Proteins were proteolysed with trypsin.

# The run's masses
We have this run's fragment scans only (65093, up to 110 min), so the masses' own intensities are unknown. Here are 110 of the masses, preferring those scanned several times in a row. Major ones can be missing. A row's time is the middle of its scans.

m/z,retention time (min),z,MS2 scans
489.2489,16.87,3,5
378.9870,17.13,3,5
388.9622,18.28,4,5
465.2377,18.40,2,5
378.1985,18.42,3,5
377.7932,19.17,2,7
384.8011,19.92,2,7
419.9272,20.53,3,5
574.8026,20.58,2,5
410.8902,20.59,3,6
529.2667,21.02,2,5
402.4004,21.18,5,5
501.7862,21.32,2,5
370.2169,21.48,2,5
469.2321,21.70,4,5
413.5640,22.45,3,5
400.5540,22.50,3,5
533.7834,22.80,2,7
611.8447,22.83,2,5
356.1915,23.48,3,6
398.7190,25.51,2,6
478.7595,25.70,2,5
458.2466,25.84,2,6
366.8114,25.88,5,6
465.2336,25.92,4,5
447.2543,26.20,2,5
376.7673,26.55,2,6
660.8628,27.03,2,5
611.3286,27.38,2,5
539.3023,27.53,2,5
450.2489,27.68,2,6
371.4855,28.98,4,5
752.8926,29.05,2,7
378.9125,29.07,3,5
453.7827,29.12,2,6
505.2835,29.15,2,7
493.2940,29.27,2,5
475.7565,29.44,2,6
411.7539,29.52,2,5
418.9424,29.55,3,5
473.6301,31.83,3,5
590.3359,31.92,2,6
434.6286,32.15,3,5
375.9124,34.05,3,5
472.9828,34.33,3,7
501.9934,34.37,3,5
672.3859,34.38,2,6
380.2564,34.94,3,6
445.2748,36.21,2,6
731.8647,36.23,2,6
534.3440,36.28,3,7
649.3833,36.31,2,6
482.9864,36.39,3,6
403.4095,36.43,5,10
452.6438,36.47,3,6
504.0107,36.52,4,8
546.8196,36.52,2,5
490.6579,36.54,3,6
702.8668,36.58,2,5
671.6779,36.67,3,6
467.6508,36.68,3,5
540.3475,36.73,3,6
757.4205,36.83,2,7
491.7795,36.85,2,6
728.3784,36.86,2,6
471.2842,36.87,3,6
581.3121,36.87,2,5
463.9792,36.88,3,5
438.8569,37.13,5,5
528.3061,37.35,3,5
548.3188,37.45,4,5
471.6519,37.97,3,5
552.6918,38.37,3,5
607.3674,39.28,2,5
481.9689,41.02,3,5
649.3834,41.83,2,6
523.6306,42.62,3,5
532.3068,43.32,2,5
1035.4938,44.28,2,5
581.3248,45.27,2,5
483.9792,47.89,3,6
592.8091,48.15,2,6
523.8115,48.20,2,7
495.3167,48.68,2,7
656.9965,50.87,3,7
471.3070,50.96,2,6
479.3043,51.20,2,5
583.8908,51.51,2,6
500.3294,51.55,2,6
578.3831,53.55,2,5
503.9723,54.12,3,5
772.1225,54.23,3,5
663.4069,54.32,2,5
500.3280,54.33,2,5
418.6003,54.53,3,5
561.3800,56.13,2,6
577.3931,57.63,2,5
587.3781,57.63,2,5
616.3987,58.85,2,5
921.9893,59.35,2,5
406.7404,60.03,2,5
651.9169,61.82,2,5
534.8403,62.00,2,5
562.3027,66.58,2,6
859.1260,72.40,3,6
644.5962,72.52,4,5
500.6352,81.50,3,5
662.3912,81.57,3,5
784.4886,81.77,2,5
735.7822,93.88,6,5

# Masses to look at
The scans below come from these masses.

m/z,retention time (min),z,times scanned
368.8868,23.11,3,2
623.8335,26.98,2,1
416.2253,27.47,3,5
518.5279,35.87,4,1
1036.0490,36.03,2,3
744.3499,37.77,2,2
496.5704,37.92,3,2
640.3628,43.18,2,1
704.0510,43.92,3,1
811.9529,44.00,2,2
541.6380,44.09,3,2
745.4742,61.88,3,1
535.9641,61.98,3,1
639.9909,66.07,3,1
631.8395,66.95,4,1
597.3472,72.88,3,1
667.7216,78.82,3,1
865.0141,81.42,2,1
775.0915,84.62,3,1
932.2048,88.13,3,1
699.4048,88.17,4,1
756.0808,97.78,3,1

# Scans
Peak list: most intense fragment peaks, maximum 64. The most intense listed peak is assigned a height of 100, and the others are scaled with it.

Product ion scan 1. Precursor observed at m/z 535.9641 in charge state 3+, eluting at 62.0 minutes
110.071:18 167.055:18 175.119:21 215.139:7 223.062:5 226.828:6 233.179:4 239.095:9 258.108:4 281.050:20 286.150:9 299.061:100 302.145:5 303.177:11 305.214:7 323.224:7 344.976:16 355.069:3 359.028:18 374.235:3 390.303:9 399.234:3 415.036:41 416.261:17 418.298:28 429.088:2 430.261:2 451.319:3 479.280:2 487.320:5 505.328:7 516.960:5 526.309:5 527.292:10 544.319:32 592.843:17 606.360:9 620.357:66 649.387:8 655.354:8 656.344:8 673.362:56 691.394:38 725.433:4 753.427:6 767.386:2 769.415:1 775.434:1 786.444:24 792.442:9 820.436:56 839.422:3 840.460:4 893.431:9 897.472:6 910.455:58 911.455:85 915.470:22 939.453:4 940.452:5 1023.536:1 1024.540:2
Peak annotations:
175.119,y1 +R
303.177,y2 +Q
416.261,y3 +L
544.319,y4 +Q
673.362,y5 +E
786.444,y6 +I
418.298,b1 +[TMTpro]-I
505.328,b2 +S
620.357,b3 +D
691.394,b4 +A
820.436,b5 +E
286.150,y2-NH3
399.234,y3-NH3
526.309,y4-H2O
527.292,y4-NH3
655.354,y5-H2O
769.415,y6-NH3
897.472,y7-H2O
487.320,b2-H2O
390.303,a1
792.442,a5
258.108,int(EQ)
305.214,cleaved tag
Best hit: [TMTpro]-ISDAEIEQLQR (almost certain)

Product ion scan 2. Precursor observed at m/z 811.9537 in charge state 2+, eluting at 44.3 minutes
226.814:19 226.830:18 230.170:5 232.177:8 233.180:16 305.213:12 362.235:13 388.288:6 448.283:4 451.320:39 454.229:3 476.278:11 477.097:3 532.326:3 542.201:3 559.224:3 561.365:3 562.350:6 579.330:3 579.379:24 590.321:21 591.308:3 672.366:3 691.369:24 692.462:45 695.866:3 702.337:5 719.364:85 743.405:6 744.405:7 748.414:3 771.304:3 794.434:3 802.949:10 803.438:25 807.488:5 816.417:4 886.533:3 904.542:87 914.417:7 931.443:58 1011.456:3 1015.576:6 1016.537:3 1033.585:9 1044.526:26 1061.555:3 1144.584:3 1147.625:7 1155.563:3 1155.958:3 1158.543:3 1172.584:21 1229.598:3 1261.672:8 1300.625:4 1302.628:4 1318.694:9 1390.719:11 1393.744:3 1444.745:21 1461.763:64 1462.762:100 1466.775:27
Peak annotations:
451.320,y1 +K[TMTpro]
579.379,y2 +Q
692.462,y3 +I
807.488,y4 +D
904.542,y5 +P
1033.585,y6 +Q[Deamidated]
1147.625,y7 +N
1261.672,y8 +N
362.235,b1 +[TMTpro]-G
476.278,b2 +N
590.321,b3 +N
719.364,b4 +Q[Deamidated]
816.417,b5 +P
931.443,b6 +D
1044.526,b7 +I
1172.584,b8 +Q
561.365,y2-H2O
562.350,y2-NH3
886.533,y5-H2O
1015.576,y6-H2O
702.337,b4-NH3
914.417,b6-NH3
1155.563,b8-NH3
448.283,a2
691.369,a4
1016.537,a7
1144.584,a8
802.949,precursor-H2O^2
803.438,precursor-NH3^2
454.229,int(PDIQ)
305.213,cleaved tag
Best hit: [TMTpro]-GNNQ[Deamidated]PDIQK[TMTpro] (almost certain)

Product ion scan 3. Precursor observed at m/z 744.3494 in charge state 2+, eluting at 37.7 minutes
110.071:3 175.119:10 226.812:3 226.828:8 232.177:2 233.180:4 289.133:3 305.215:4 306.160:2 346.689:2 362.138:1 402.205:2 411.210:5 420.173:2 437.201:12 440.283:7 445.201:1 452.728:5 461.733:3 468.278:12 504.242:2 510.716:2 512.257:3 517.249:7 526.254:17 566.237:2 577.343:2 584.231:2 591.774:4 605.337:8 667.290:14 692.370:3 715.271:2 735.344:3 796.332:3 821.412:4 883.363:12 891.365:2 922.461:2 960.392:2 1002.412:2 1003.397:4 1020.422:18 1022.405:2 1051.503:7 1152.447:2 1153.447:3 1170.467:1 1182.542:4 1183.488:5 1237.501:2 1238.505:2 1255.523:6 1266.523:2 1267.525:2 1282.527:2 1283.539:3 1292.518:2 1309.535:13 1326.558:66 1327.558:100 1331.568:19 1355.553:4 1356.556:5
Peak annotations:
175.119,y1 +R
306.160,y2 +M
437.201,y3 +M
566.237,y4 +E
667.290,y5 +T
796.332,y6 +E
883.363,y7 +S
1020.422,y8 +H
510.716,y8^2
468.278,b1 +[TMTpro]-Y
605.337,b2 +H
692.370,b3 +S
821.412,b4 +E
411.210,b4^2
922.461,b5 +T
461.733,b5^2
1051.503,b6 +E
526.254,b6^2
1182.542,b7 +M
591.774,b7^2
289.133,y2-NH3
420.173,y3-NH3
1002.412,y8-H2O
1003.397,y8-NH3
402.205,b4-H2O^2
452.728,b5-H2O^2
517.249,b6-H2O^2
440.283,a1
577.343,a2
735.344,precursor-H2O^2
362.138,int(TEM)
110.071,imm. H
305.215,cleaved tag
Best hit: [TMTpro]-YHSETEMMR (almost certain)

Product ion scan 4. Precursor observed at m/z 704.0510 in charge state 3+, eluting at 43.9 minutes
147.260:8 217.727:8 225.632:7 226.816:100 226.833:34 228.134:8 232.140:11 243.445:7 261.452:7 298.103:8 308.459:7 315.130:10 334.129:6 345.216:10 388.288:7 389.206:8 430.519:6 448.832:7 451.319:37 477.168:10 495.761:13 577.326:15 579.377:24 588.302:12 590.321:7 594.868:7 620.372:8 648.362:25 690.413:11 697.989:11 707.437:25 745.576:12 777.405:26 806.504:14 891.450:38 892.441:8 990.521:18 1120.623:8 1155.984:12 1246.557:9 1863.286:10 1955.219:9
Peak annotations:
451.319,y1 +K[TMTpro]
579.377,y2 +Q
707.437,y3 +Q
806.504,y4 +V
1120.623,y7 +QGE
577.326,b4
648.362,b5 +A
777.405,b6 +E
891.450,b7 +N
990.521,b8 +V
690.413,y3-NH3
620.372,a5
315.130,int(AEN)
Best hit: [TMTpro]-GASGAENVQGEVQQK[TMTpro] (almost certain)

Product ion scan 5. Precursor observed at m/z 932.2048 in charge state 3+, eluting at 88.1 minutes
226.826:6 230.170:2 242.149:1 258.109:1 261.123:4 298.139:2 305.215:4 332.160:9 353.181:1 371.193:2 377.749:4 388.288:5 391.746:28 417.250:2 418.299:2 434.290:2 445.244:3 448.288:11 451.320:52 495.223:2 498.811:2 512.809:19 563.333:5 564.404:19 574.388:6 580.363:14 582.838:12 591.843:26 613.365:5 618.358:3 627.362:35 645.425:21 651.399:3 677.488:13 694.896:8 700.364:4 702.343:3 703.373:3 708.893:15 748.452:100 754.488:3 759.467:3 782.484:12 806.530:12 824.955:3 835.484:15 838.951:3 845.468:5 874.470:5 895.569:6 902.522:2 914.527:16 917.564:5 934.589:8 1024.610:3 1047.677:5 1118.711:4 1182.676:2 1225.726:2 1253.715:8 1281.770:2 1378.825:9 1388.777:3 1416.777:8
Peak annotations:
451.320,y1 +K[TMTpro]
564.404,y2 +L
677.488,y3 +L
806.530,y4 +E
934.589,y5 +Q
1047.677,y6 +L
1118.711,y7 +A
1281.770,y8 +Y
1378.825,y9 +P
835.484,y12^2 +GAY
418.299,b1 +[TMTpro]-L
574.388,b3 +GV
645.425,b4 +A
782.484,b5 +H
391.746,b5^2
895.569,b6 +I
448.288,b6^2
1024.610,b7 +E
512.809,b7^2
563.333,b8^2 +T
1182.676,b9 +G
591.843,b9^2
1253.715,b10 +A
627.362,b10^2
1416.777,b11 +Y
708.893,b11^2
838.951,b13^2 +PY
874.470,b14^2 +A
434.290,y1-NH3
917.564,y5-NH3
582.838,b9-H2O^2
618.358,b10-H2O^2
754.488,a5
1225.726,a10
1388.777,a11
242.149,int(LQ)
258.109,int(QE)
261.123,int(YP)
332.160,int(AYP)
353.181,int(LQE-H2O)
371.193,int(LQE)
445.244,int(PYAL)
495.223,int(AYPY)
702.343,int(PYALQE)
305.215,cleaved tag
Best hit: [TMTpro]-LGVAHIETGAYPYALQELLK[TMTpro] (almost certain)

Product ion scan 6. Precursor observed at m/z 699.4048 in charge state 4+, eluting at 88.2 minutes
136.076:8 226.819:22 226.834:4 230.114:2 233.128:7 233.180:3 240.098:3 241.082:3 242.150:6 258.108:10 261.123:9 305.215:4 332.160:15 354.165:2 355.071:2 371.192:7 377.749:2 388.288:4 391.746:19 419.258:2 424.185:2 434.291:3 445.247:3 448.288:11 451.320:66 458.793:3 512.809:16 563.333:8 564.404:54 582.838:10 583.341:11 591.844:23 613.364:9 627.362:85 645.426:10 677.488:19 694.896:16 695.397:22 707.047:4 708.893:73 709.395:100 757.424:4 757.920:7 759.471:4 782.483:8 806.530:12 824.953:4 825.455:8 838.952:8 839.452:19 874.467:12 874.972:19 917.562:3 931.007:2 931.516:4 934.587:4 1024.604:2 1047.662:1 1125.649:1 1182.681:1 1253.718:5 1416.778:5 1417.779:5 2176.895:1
The same neutral mass as scan 5, at another charge and at about the same time. Shared peaks include that scan's b11^2, b13^2, b14^2, y1, y2, y3, y4 and y5.
Peak annotations:
451.320,y1 +K[TMTpro]
564.404,y2 +L
677.488,y3 +L
806.530,y4 +E
934.587,y5 +Q
645.426,b4
782.483,b5 +H
391.746,b5^2
448.288,b6^2 +I
1024.604,b7 +E
512.809,b7^2
1125.649,b8 +T
563.333,b8^2
1182.681,b9 +G
591.844,b9^2
1253.718,b10 +A
627.362,b10^2
1416.778,b11 +Y
708.893,b11^2
757.424,b12^2 +P
838.952,b13^2 +Y
874.467,b14^2 +A
931.007,b15^2 +L
434.291,y1-NH3
917.562,y5-NH3
458.793,y5-H2O^2
582.838,b9-H2O^2
694.896,precursor-H2O^4
230.114,int(TGA)
233.128,int(YP-CO)
240.098,int(QE-H2O)
242.150,int(LQ)
258.108,int(QE)
261.123,int(YP)
332.160,int(AYP)
371.192,int(LQE)
424.185,int(YPY)
445.247,int(PYAL)
136.076,imm. Y
305.215,cleaved tag
583.341,b9-H2O^2 M+1
709.395,b11^2 M+1
757.920,b12^2 M+1
874.972,b14^2 M+1
1417.779,b11 M+1
Best hit: [TMTpro]-LGVAHIETGAYPYALQELLK[TMTpro] (almost certain)

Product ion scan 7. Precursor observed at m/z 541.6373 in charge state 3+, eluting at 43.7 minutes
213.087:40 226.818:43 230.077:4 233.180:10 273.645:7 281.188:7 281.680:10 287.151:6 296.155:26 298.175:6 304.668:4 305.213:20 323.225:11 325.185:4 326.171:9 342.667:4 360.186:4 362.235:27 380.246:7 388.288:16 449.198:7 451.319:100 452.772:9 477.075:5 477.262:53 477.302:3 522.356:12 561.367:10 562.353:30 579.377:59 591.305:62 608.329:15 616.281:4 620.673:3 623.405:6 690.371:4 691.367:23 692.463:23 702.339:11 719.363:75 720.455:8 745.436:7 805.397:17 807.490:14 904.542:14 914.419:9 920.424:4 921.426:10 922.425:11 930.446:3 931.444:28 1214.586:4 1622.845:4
The same neutral mass as scan 2, in a different charge state. A modification may sit on another residue here, which would move the fragments between the two sites. The peaks in common include that scan's b1, b4, b6, y1, y2, y3, y4 and y5.
Peak annotations:
451.319,y1 +K[TMTpro]
579.377,y2 +Q
692.463,y3 +I
807.490,y4 +D
904.542,y5 +P
452.772,y5^2
362.235,b1 +[TMTpro]-G
477.262,b2 +N[Deamidated]
591.305,b3 +N
719.363,b4 +Q
931.444,b6 +PD
561.367,y2-H2O
562.353,y2-NH3
281.680,y2-NH3^2
702.339,b4-NH3
914.419,b6-NH3
691.367,a4
213.087,int(PD)
230.077,int(N[Deamidated]N)
326.171,int(PDI)
305.213,cleaved tag
Best hit: [TMTpro]-GN[Deamidated]NQPDIQK[TMTpro] (almost certain)

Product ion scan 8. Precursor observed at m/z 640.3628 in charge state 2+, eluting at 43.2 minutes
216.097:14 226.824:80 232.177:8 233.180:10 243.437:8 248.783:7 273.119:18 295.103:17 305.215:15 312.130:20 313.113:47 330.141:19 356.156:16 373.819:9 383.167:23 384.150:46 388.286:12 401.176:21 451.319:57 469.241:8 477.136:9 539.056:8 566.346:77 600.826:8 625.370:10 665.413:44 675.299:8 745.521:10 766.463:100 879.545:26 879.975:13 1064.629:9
Peak annotations:
451.319,y1 +K[TMTpro]
566.346,y2 +D
665.413,y3 +V
766.463,y4 +T
879.545,y5 +L
1064.629,y7 +NA
216.097,b2 +QS
330.141,b3 +N
401.176,b4 +A
312.130,b3-H2O
313.113,b3-NH3
383.167,b4-H2O
384.150,b4-NH3
273.119,int(SNA)
305.215,cleaved tag
Best hit: QSNALTVDK[TMTpro] (almost certain)

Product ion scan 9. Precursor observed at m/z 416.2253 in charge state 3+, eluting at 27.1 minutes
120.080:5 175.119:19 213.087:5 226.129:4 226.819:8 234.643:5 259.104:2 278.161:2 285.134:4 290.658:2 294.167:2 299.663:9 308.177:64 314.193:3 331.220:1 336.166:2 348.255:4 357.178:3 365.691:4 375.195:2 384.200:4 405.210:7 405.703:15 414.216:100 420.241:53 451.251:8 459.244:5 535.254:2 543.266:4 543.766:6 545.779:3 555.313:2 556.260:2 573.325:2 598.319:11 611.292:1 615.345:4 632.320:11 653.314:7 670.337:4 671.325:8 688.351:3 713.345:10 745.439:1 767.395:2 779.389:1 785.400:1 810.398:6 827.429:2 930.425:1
Peak annotations:
175.119,y1 +R
331.220,y2 +R
234.643,y3^2 +H
615.345,y4 +F
308.177,y4^2
365.691,y5^2 +D
827.429,y6 +P
414.216,y6^2
420.241,b1 +[TMTpro]-D
632.320,b3 +PD
779.389,b4 +F
314.193,y2-NH3
451.251,y3-NH3
226.129,y3-NH3^2
598.319,y4-NH3
299.663,y4-NH3^2
713.345,y5-NH3
357.178,y5-NH3^2
810.398,y6-NH3
405.210,y6-H2O^2
405.703,y6-NH3^2
213.087,int(PD)
285.134,int(FH)
294.167,int(HR)
556.260,int(DFHR)
653.314,int(PDFHR)
120.080,imm. F
Best hit: [TMTpro]-DPDFHRR (almost certain)

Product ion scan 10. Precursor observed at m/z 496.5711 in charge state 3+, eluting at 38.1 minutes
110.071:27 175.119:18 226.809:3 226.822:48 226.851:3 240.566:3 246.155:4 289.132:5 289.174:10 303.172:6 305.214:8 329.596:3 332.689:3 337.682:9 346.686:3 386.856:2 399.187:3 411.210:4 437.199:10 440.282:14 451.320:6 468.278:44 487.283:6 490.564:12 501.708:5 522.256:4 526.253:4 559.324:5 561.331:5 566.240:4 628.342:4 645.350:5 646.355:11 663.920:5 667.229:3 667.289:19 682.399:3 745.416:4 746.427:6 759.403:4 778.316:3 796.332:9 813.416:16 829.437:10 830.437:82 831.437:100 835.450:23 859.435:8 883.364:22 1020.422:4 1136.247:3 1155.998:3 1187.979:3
The same neutral mass as scan 3, in a different charge state and at about the same time. Recurring here: that scan's b6^2, y1, y3, y4, y5, y6, y7 and y8.
Peak annotations:
175.119,y1 +R
437.199,y3 +MM
566.240,y4 +E
667.289,y5 +T
796.332,y6 +E
883.364,y7 +S
1020.422,y8 +H
468.278,b1 +[TMTpro]-Y
303.172,b2^2 +H
346.686,b3^2 +S
411.210,b4^2 +E
526.253,b6^2 +TE
289.132,y2-NH3
778.316,y6-H2O
501.708,y8-H2O^2
337.682,b3-H2O^2
440.282,a1
490.564,precursor-H2O^3
110.071,imm. H
305.214,cleaved tag
Best hit: [TMTpro]-YHSETEMMR (almost certain)

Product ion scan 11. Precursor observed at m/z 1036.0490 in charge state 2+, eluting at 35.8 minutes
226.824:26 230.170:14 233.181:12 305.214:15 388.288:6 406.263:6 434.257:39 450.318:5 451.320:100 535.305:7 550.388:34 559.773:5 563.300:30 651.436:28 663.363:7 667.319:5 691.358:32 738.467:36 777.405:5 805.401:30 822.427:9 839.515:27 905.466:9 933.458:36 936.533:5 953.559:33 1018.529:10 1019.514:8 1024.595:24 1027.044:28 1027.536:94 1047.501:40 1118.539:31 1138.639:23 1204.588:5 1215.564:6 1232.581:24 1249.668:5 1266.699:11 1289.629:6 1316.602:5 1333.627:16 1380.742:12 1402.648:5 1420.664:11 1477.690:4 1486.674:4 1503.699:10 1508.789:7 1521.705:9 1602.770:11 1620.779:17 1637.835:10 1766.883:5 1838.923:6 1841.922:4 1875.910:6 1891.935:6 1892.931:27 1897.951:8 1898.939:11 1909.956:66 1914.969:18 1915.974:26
Peak annotations:
451.320,y1 +K[TMTpro]
550.388,y2 +V
651.436,y3 +T
738.467,y4 +S
839.515,y5 +T
953.559,y6 +N
1024.595,y7 +A
1138.639,y8 +N
1266.699,y9 +Q
1380.742,y10 +N
1508.789,y11 +Q
1637.835,y12 +E
434.257,b1 +[TMTpro]-E
563.300,b2 +E
691.358,b3 +Q
805.401,b4 +N
933.458,b5 +Q
1047.501,b6 +N
1118.539,b7 +A
1232.581,b8 +N
1333.627,b9 +T
1420.664,b10 +S
1521.705,b11 +T
1620.779,b12 +V
936.533,y6-NH3
1249.668,y9-NH3
1215.564,b8-NH3
1316.602,b9-NH3
1402.648,b10-H2O
1503.699,b11-H2O
1602.770,b12-H2O
406.263,a1
535.305,a2
663.363,a3
777.405,a4
905.466,a5
1019.514,a6
1204.588,a8
1027.044,precursor-H2O^2
1027.536,precursor-NH3^2
305.214,cleaved tag
Best hit: [TMTpro]-EEQNQNANTSTVK[TMTpro] (almost certain)

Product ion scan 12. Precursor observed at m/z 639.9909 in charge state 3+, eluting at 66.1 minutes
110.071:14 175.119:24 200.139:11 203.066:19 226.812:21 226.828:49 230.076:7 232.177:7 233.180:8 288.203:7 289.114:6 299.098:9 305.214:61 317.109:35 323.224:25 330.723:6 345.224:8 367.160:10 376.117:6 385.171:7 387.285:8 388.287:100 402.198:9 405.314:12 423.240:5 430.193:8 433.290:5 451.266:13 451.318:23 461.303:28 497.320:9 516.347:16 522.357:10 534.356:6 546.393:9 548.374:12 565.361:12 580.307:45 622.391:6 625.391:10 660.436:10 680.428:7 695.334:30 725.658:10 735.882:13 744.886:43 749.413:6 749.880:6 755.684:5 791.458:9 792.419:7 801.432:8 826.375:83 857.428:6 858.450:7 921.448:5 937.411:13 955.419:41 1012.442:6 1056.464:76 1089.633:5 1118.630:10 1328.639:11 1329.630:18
Peak annotations:
175.119,y1 +R
288.203,y2 +I
451.266,y3 +Y
580.307,y4 +E
695.334,y5 +D
826.375,y6 +M
955.419,y7 +E
1056.464,y8 +T
744.886,y9^2 +K[TMTpro]
801.432,y10^2 +L
858.450,y11^2 +N
203.066,b2 +SD
317.109,b3 +N
430.193,b4 +L
937.411,y7-H2O
735.882,y9-H2O^2
792.419,y10-H2O^2
299.098,b3-H2O
423.240,b5-NH3^2
289.114,a3
402.198,a4
230.076,int(DN)
376.117,int(EMD)
516.347,int(K[TMTpro]T-H2O)
534.356,int(K[TMTpro]T)
546.393,int(LK[TMTpro])
660.436,int(NLK[TMTpro])
305.214,cleaved tag
Best hit: SDNLK[TMTpro]TEMDEYIR (almost certain)

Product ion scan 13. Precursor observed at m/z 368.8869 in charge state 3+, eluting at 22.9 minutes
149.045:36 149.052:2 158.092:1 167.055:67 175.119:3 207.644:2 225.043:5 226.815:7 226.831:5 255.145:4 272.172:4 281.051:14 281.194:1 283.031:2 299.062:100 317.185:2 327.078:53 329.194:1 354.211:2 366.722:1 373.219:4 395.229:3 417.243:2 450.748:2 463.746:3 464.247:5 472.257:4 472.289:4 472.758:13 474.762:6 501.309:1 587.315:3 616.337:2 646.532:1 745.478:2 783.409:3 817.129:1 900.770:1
Peak annotations:
175.119,y1 +R
272.172,y2 +P
373.219,y3 +T
472.289,y4 +V
587.315,y5 +D
317.185,b3^2 +[TMTpro]-GRD
366.722,b4^2 +V
417.243,b5^2 +T
158.092,y1-NH3
255.145,y2-NH3
501.309,b2-NH3
616.337,b3-NH3
Best hit: [TMTpro]-GRDVTPR (highly likely)

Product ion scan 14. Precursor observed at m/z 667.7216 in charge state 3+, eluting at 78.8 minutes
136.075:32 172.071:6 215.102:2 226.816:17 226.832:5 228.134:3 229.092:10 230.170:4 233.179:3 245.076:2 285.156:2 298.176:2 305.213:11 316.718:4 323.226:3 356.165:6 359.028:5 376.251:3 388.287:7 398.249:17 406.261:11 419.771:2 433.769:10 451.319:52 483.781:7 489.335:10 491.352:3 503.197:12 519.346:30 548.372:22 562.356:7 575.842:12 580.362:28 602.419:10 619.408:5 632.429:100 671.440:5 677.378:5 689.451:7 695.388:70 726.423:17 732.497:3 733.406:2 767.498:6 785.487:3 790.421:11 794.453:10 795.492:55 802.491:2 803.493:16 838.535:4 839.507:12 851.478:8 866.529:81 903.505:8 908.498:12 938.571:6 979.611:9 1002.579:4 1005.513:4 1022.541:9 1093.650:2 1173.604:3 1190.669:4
Peak annotations:
451.319,y1 +K[TMTpro]
580.362,y2 +E
695.388,y3 +D
794.453,y4 +V
851.478,y5 +G
908.498,y6 +G
1022.541,y7 +N
406.261,b1 +[TMTpro]-T
519.346,b2 +L
632.429,b3 +L
795.492,b4 +Y
866.529,b5 +A
979.611,b6 +I
1093.650,b7 +N
562.356,y2-H2O
677.378,y3-H2O
1005.513,y7-NH3
1190.669,b9-NH3
491.352,a2
767.498,a4
838.535,a5
172.071,int(NG)
215.102,int(VD)
228.134,int(IN)
229.092,int(NGG)
245.076,int(DE)
285.156,int(ING)
136.075,imm. Y
305.213,cleaved tag
Best hit: [TMTpro]-TLLYAINGGVDEK[TMTpro] (almost certain)

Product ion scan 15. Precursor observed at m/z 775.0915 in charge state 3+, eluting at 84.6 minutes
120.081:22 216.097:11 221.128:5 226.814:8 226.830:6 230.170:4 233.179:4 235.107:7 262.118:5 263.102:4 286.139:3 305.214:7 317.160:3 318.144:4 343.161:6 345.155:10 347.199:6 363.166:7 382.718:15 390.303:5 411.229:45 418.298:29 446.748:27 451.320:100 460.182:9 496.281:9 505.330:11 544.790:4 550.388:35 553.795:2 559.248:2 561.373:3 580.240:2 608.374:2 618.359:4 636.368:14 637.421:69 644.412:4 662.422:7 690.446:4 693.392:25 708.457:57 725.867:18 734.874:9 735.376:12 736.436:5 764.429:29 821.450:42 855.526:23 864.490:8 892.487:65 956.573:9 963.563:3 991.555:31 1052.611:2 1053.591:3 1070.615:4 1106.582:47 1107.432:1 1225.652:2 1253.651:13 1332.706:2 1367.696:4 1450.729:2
Peak annotations:
451.320,y1 +K[TMTpro]
550.388,y2 +V
637.421,y3 +S
708.457,y4 +A
855.526,y5 +F
956.573,y6 +T
1070.615,y7 +N
1332.706,y9 +DF
418.298,b1 +[TMTpro]-I
505.330,b2 +S
636.368,b3 +M
693.392,b4 +G
764.429,b5 +A
821.450,b6 +G
892.487,b7 +A
991.555,b8 +V
1106.582,b9 +D
1253.651,b10 +F
1367.696,b11 +N
690.446,y4-H2O
1052.611,y7-H2O
1053.591,y7-NH3
618.359,b3-H2O
1450.729,b12-H2O
390.303,a1
608.374,a3
736.436,a5
864.490,a7
963.563,a8
1225.652,a10
216.097,int(NT)
235.107,int(DF-CO)
262.118,int(FN)
263.102,int(DF)
286.139,int(AVD)
343.161,int(GAVD)
345.155,int(FNT-H2O)
363.166,int(FNT)
120.081,imm. F
305.214,cleaved tag
Best hit: [TMTpro]-ISMGAGAVDFNTFASVK[TMTpro] (almost certain)

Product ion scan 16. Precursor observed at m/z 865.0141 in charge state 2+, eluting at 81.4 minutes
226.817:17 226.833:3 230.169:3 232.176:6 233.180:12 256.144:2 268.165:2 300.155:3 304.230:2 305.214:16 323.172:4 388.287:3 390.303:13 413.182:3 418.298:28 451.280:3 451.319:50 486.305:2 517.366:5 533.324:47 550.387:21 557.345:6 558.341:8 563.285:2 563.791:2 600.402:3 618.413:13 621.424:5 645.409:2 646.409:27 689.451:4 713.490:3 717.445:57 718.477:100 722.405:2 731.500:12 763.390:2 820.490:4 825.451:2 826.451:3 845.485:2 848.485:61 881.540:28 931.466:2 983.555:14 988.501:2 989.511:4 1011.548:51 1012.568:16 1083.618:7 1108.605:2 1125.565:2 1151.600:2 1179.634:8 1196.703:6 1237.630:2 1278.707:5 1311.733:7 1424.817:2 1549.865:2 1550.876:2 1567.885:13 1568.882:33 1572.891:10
Peak annotations:
451.319,y1 +K[TMTpro]
550.387,y2 +V
621.424,y3 +A
718.477,y4 +P
881.540,y5 +Y
1083.618,y7 +AM
1196.703,y8 +L
1311.733,y9 +D
418.298,b1 +[TMTpro]-I
533.324,b2 +D
646.409,b3 +L
717.445,b4 +A
848.485,b5 +M
1011.548,b6 +Y
1108.605,b7 +P
1179.634,b8 +A
1278.707,b9 +V
390.303,a1
618.413,a3
689.451,a4
820.490,a5
983.555,a6
268.165,int(PAV)
300.155,int(DLA)
305.214,cleaved tag
Best hit: [TMTpro]-IDLAMYPAVK[TMTpro] (almost certain)

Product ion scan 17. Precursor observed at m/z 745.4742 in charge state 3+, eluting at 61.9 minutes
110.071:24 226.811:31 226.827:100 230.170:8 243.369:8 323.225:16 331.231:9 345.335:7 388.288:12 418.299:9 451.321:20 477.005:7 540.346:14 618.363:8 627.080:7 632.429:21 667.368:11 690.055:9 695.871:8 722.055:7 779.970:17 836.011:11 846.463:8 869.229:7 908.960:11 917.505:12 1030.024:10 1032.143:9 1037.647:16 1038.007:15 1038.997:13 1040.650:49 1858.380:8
Peak annotations: nothing assigned
Best hit: no reliable match

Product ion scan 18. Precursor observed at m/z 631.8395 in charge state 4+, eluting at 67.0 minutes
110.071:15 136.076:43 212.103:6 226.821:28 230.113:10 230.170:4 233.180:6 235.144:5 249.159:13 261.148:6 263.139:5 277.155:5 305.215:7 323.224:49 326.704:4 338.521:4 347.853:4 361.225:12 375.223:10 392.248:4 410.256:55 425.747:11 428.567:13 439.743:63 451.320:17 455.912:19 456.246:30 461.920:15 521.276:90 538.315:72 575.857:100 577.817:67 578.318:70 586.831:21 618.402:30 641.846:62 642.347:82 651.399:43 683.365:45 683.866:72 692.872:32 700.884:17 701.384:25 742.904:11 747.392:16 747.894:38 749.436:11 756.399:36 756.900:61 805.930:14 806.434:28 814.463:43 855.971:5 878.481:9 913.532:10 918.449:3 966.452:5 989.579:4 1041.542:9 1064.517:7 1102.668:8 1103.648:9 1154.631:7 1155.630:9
Peak annotations: nothing assigned
Best hit: unknown

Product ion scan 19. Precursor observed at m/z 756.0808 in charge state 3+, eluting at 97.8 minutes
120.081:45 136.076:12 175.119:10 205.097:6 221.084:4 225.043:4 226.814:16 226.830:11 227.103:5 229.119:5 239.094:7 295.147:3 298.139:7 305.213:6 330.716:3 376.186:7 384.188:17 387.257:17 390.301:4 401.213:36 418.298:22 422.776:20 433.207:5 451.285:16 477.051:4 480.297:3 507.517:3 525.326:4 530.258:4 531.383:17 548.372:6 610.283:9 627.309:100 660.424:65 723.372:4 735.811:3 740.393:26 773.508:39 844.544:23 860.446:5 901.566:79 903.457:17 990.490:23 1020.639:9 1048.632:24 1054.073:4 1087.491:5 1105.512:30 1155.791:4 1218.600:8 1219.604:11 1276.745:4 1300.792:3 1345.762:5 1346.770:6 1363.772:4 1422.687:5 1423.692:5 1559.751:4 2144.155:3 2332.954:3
Peak annotations:
175.119,y1 +R
401.213,y3 +PE
530.258,y4 +E
627.309,y5 +P
740.393,y6 +I
903.457,y7 +Y
990.490,y8 +S
1105.512,y9 +D
1218.600,y10 +L
1422.687,y12 +GF
418.298,b1 +[TMTpro]-I
531.383,b2 +L
660.424,b3 +E
773.508,b4 +L
844.544,b5 +A
901.566,b6 +G
1048.632,b7 +F
1276.745,b9 +LD
1363.772,b10 +S
384.188,y3-NH3
610.283,y5-NH3
723.372,y6-NH3
1345.762,b10-H2O
390.301,a1
1020.639,a7
205.097,int(GF)
227.103,int(PE)
229.119,int(LD)
376.186,int(FLD)
433.207,int(GFLD)
120.081,imm. F
136.076,imm. Y
305.213,cleaved tag
1219.604,y10 M+1
1346.770,b10-H2O M+1
1423.692,y12 M+1
Best hit: [TMTpro]-ILELAGFLDSYIPEPER (almost certain)

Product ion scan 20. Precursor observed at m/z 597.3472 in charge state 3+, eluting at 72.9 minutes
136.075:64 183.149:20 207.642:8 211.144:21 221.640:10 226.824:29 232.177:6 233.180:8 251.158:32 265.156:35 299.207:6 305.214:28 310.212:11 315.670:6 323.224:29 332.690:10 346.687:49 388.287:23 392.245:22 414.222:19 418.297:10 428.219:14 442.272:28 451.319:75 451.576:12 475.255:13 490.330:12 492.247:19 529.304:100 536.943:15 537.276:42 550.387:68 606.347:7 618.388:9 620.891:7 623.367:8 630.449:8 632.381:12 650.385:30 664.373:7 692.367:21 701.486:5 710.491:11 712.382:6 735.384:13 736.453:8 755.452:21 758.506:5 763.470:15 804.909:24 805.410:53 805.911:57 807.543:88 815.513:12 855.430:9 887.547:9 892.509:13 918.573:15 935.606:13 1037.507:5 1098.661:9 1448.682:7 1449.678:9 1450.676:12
Peak annotations:
299.207,y5^2
710.491,y6 +L
807.543,y7 +P
935.606,y8 +Q
1098.661,y9 +Y
392.245,b1 +[TMTpro]-S
529.304,b2 +H
265.156,b2^2
692.367,b3 +Y
346.687,b3^2
855.430,b4 +Y
428.219,b4^2
492.247,b5^2 +Q
918.573,y8-NH3
664.373,a3
310.212,int(PLV)
136.075,imm. Y
305.214,cleaved tag
Best hit: [TMTpro]-SHYYQPLPLVLR (almost certain)

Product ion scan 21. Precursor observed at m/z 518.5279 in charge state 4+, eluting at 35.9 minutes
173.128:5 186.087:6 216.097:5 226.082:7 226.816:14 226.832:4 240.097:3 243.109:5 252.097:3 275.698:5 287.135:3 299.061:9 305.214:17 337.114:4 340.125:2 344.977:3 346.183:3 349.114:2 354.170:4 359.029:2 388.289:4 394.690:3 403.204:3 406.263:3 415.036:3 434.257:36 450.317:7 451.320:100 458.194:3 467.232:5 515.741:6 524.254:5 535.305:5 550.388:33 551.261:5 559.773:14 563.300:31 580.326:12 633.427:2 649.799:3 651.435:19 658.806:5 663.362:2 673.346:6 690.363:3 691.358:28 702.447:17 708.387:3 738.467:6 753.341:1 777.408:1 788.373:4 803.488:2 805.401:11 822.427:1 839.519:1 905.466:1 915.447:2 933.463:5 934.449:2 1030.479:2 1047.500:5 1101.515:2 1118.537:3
The same neutral mass as scan 11, in a different charge state and at about the same time. The peaks in common include scan 11's b5, b6, b7, y1, y2, y3, y4 and y5.
Peak annotations:
451.320,y1 +K[TMTpro]
550.388,y2 +V
275.698,y2^2
651.435,y3 +T
738.467,y4 +S
839.519,y5 +T
434.257,b1 +[TMTpro]-E
563.300,b2 +E
691.358,b3 +Q
805.401,b4 +N
933.463,b5 +Q
1047.500,b6 +N
1118.537,b7 +A
633.427,y3-H2O
673.346,b3-H2O
788.373,b4-NH3
915.447,b5-H2O
1030.479,b6-NH3
1101.515,b7-NH3
406.263,a1
535.305,a2
663.362,a3
777.408,a4
905.466,a5
186.087,int(NA)
216.097,int(NT)
243.109,int(QN)
287.135,int(ANT)
305.214,cleaved tag
Best hit: [TMTpro]-EEQNQNANTSTVK[TMTpro] (almost certain)

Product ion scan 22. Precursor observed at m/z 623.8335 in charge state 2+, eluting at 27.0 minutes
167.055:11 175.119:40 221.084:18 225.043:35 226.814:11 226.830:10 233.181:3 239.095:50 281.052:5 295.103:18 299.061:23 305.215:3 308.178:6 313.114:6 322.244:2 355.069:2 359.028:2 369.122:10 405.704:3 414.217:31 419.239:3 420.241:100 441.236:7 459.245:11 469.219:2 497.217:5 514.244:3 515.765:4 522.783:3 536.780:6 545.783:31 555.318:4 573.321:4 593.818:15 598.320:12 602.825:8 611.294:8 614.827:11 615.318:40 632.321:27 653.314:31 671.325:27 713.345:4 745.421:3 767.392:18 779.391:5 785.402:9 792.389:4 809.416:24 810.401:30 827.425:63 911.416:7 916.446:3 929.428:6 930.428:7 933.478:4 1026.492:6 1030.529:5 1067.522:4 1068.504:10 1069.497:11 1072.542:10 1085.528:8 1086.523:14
Same neutral mass as scan 9, at another charge and at about the same time. Recurring here: scan 9's b1, b3, b4, y1, y4^2, y6 and y6^2.
Peak annotations:
175.119,y1 +R
308.178,y4^2 +FHR
827.425,y6 +PD
414.217,y6^2
420.241,b1 +[TMTpro]-D
632.321,b3 +PD
779.391,b4 +F
916.446,b5 +H
1072.542,b6 +R
536.780,b6^2
598.320,y4-NH3
713.345,y5-NH3
809.416,y6-H2O
810.401,y6-NH3
405.704,y6-NH3^2
614.827,precursor-H2O^2
615.318,precursor-NH3^2
441.236,int(FHR)
497.217,int(PDFH)
653.314,int(PDFHR)
305.215,cleaved tag
Best hit: [TMTpro]-DPDFHRR (highly likely)

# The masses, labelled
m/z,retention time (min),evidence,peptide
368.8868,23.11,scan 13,[TMTpro]-GRDVTPR
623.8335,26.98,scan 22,[TMTpro]-DPDFHRR
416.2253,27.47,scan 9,[TMTpro]-DPDFHRR
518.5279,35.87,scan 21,[TMTpro]-EEQNQNANTSTVK[TMTpro]
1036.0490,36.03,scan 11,[TMTpro]-EEQNQNANTSTVK[TMTpro]
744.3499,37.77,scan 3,[TMTpro]-YHSETEMMR
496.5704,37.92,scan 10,[TMTpro]-YHSETEMMR
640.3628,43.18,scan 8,QSNALTVDK[TMTpro]
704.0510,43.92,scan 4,[TMTpro]-GASGAENVQGEVQQK[TMTpro]
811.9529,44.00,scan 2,[TMTpro]-GNNQ[Deamidated]PDIQK[TMTpro]
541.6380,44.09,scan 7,[TMTpro]-GN[Deamidated]NQPDIQK[TMTpro]
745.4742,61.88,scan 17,unlabelled
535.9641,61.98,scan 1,[TMTpro]-ISDAEIEQLQR
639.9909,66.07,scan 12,SDNLK[TMTpro]TEMDEYIR
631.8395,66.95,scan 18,unlabelled
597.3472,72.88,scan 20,[TMTpro]-SHYYQPLPLVLR
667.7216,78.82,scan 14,[TMTpro]-TLLYAINGGVDEK[TMTpro]
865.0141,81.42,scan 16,[TMTpro]-IDLAMYPAVK[TMTpro]
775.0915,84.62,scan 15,[TMTpro]-ISMGAGAVDFNTFASVK[TMTpro]
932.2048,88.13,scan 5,[TMTpro]-LGVAHIETGAYPYALQELLK[TMTpro]
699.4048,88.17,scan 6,[TMTpro]-LGVAHIETGAYPYALQELLK[TMTpro]
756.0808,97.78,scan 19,[TMTpro]-ILELAGFLDSYIPEPER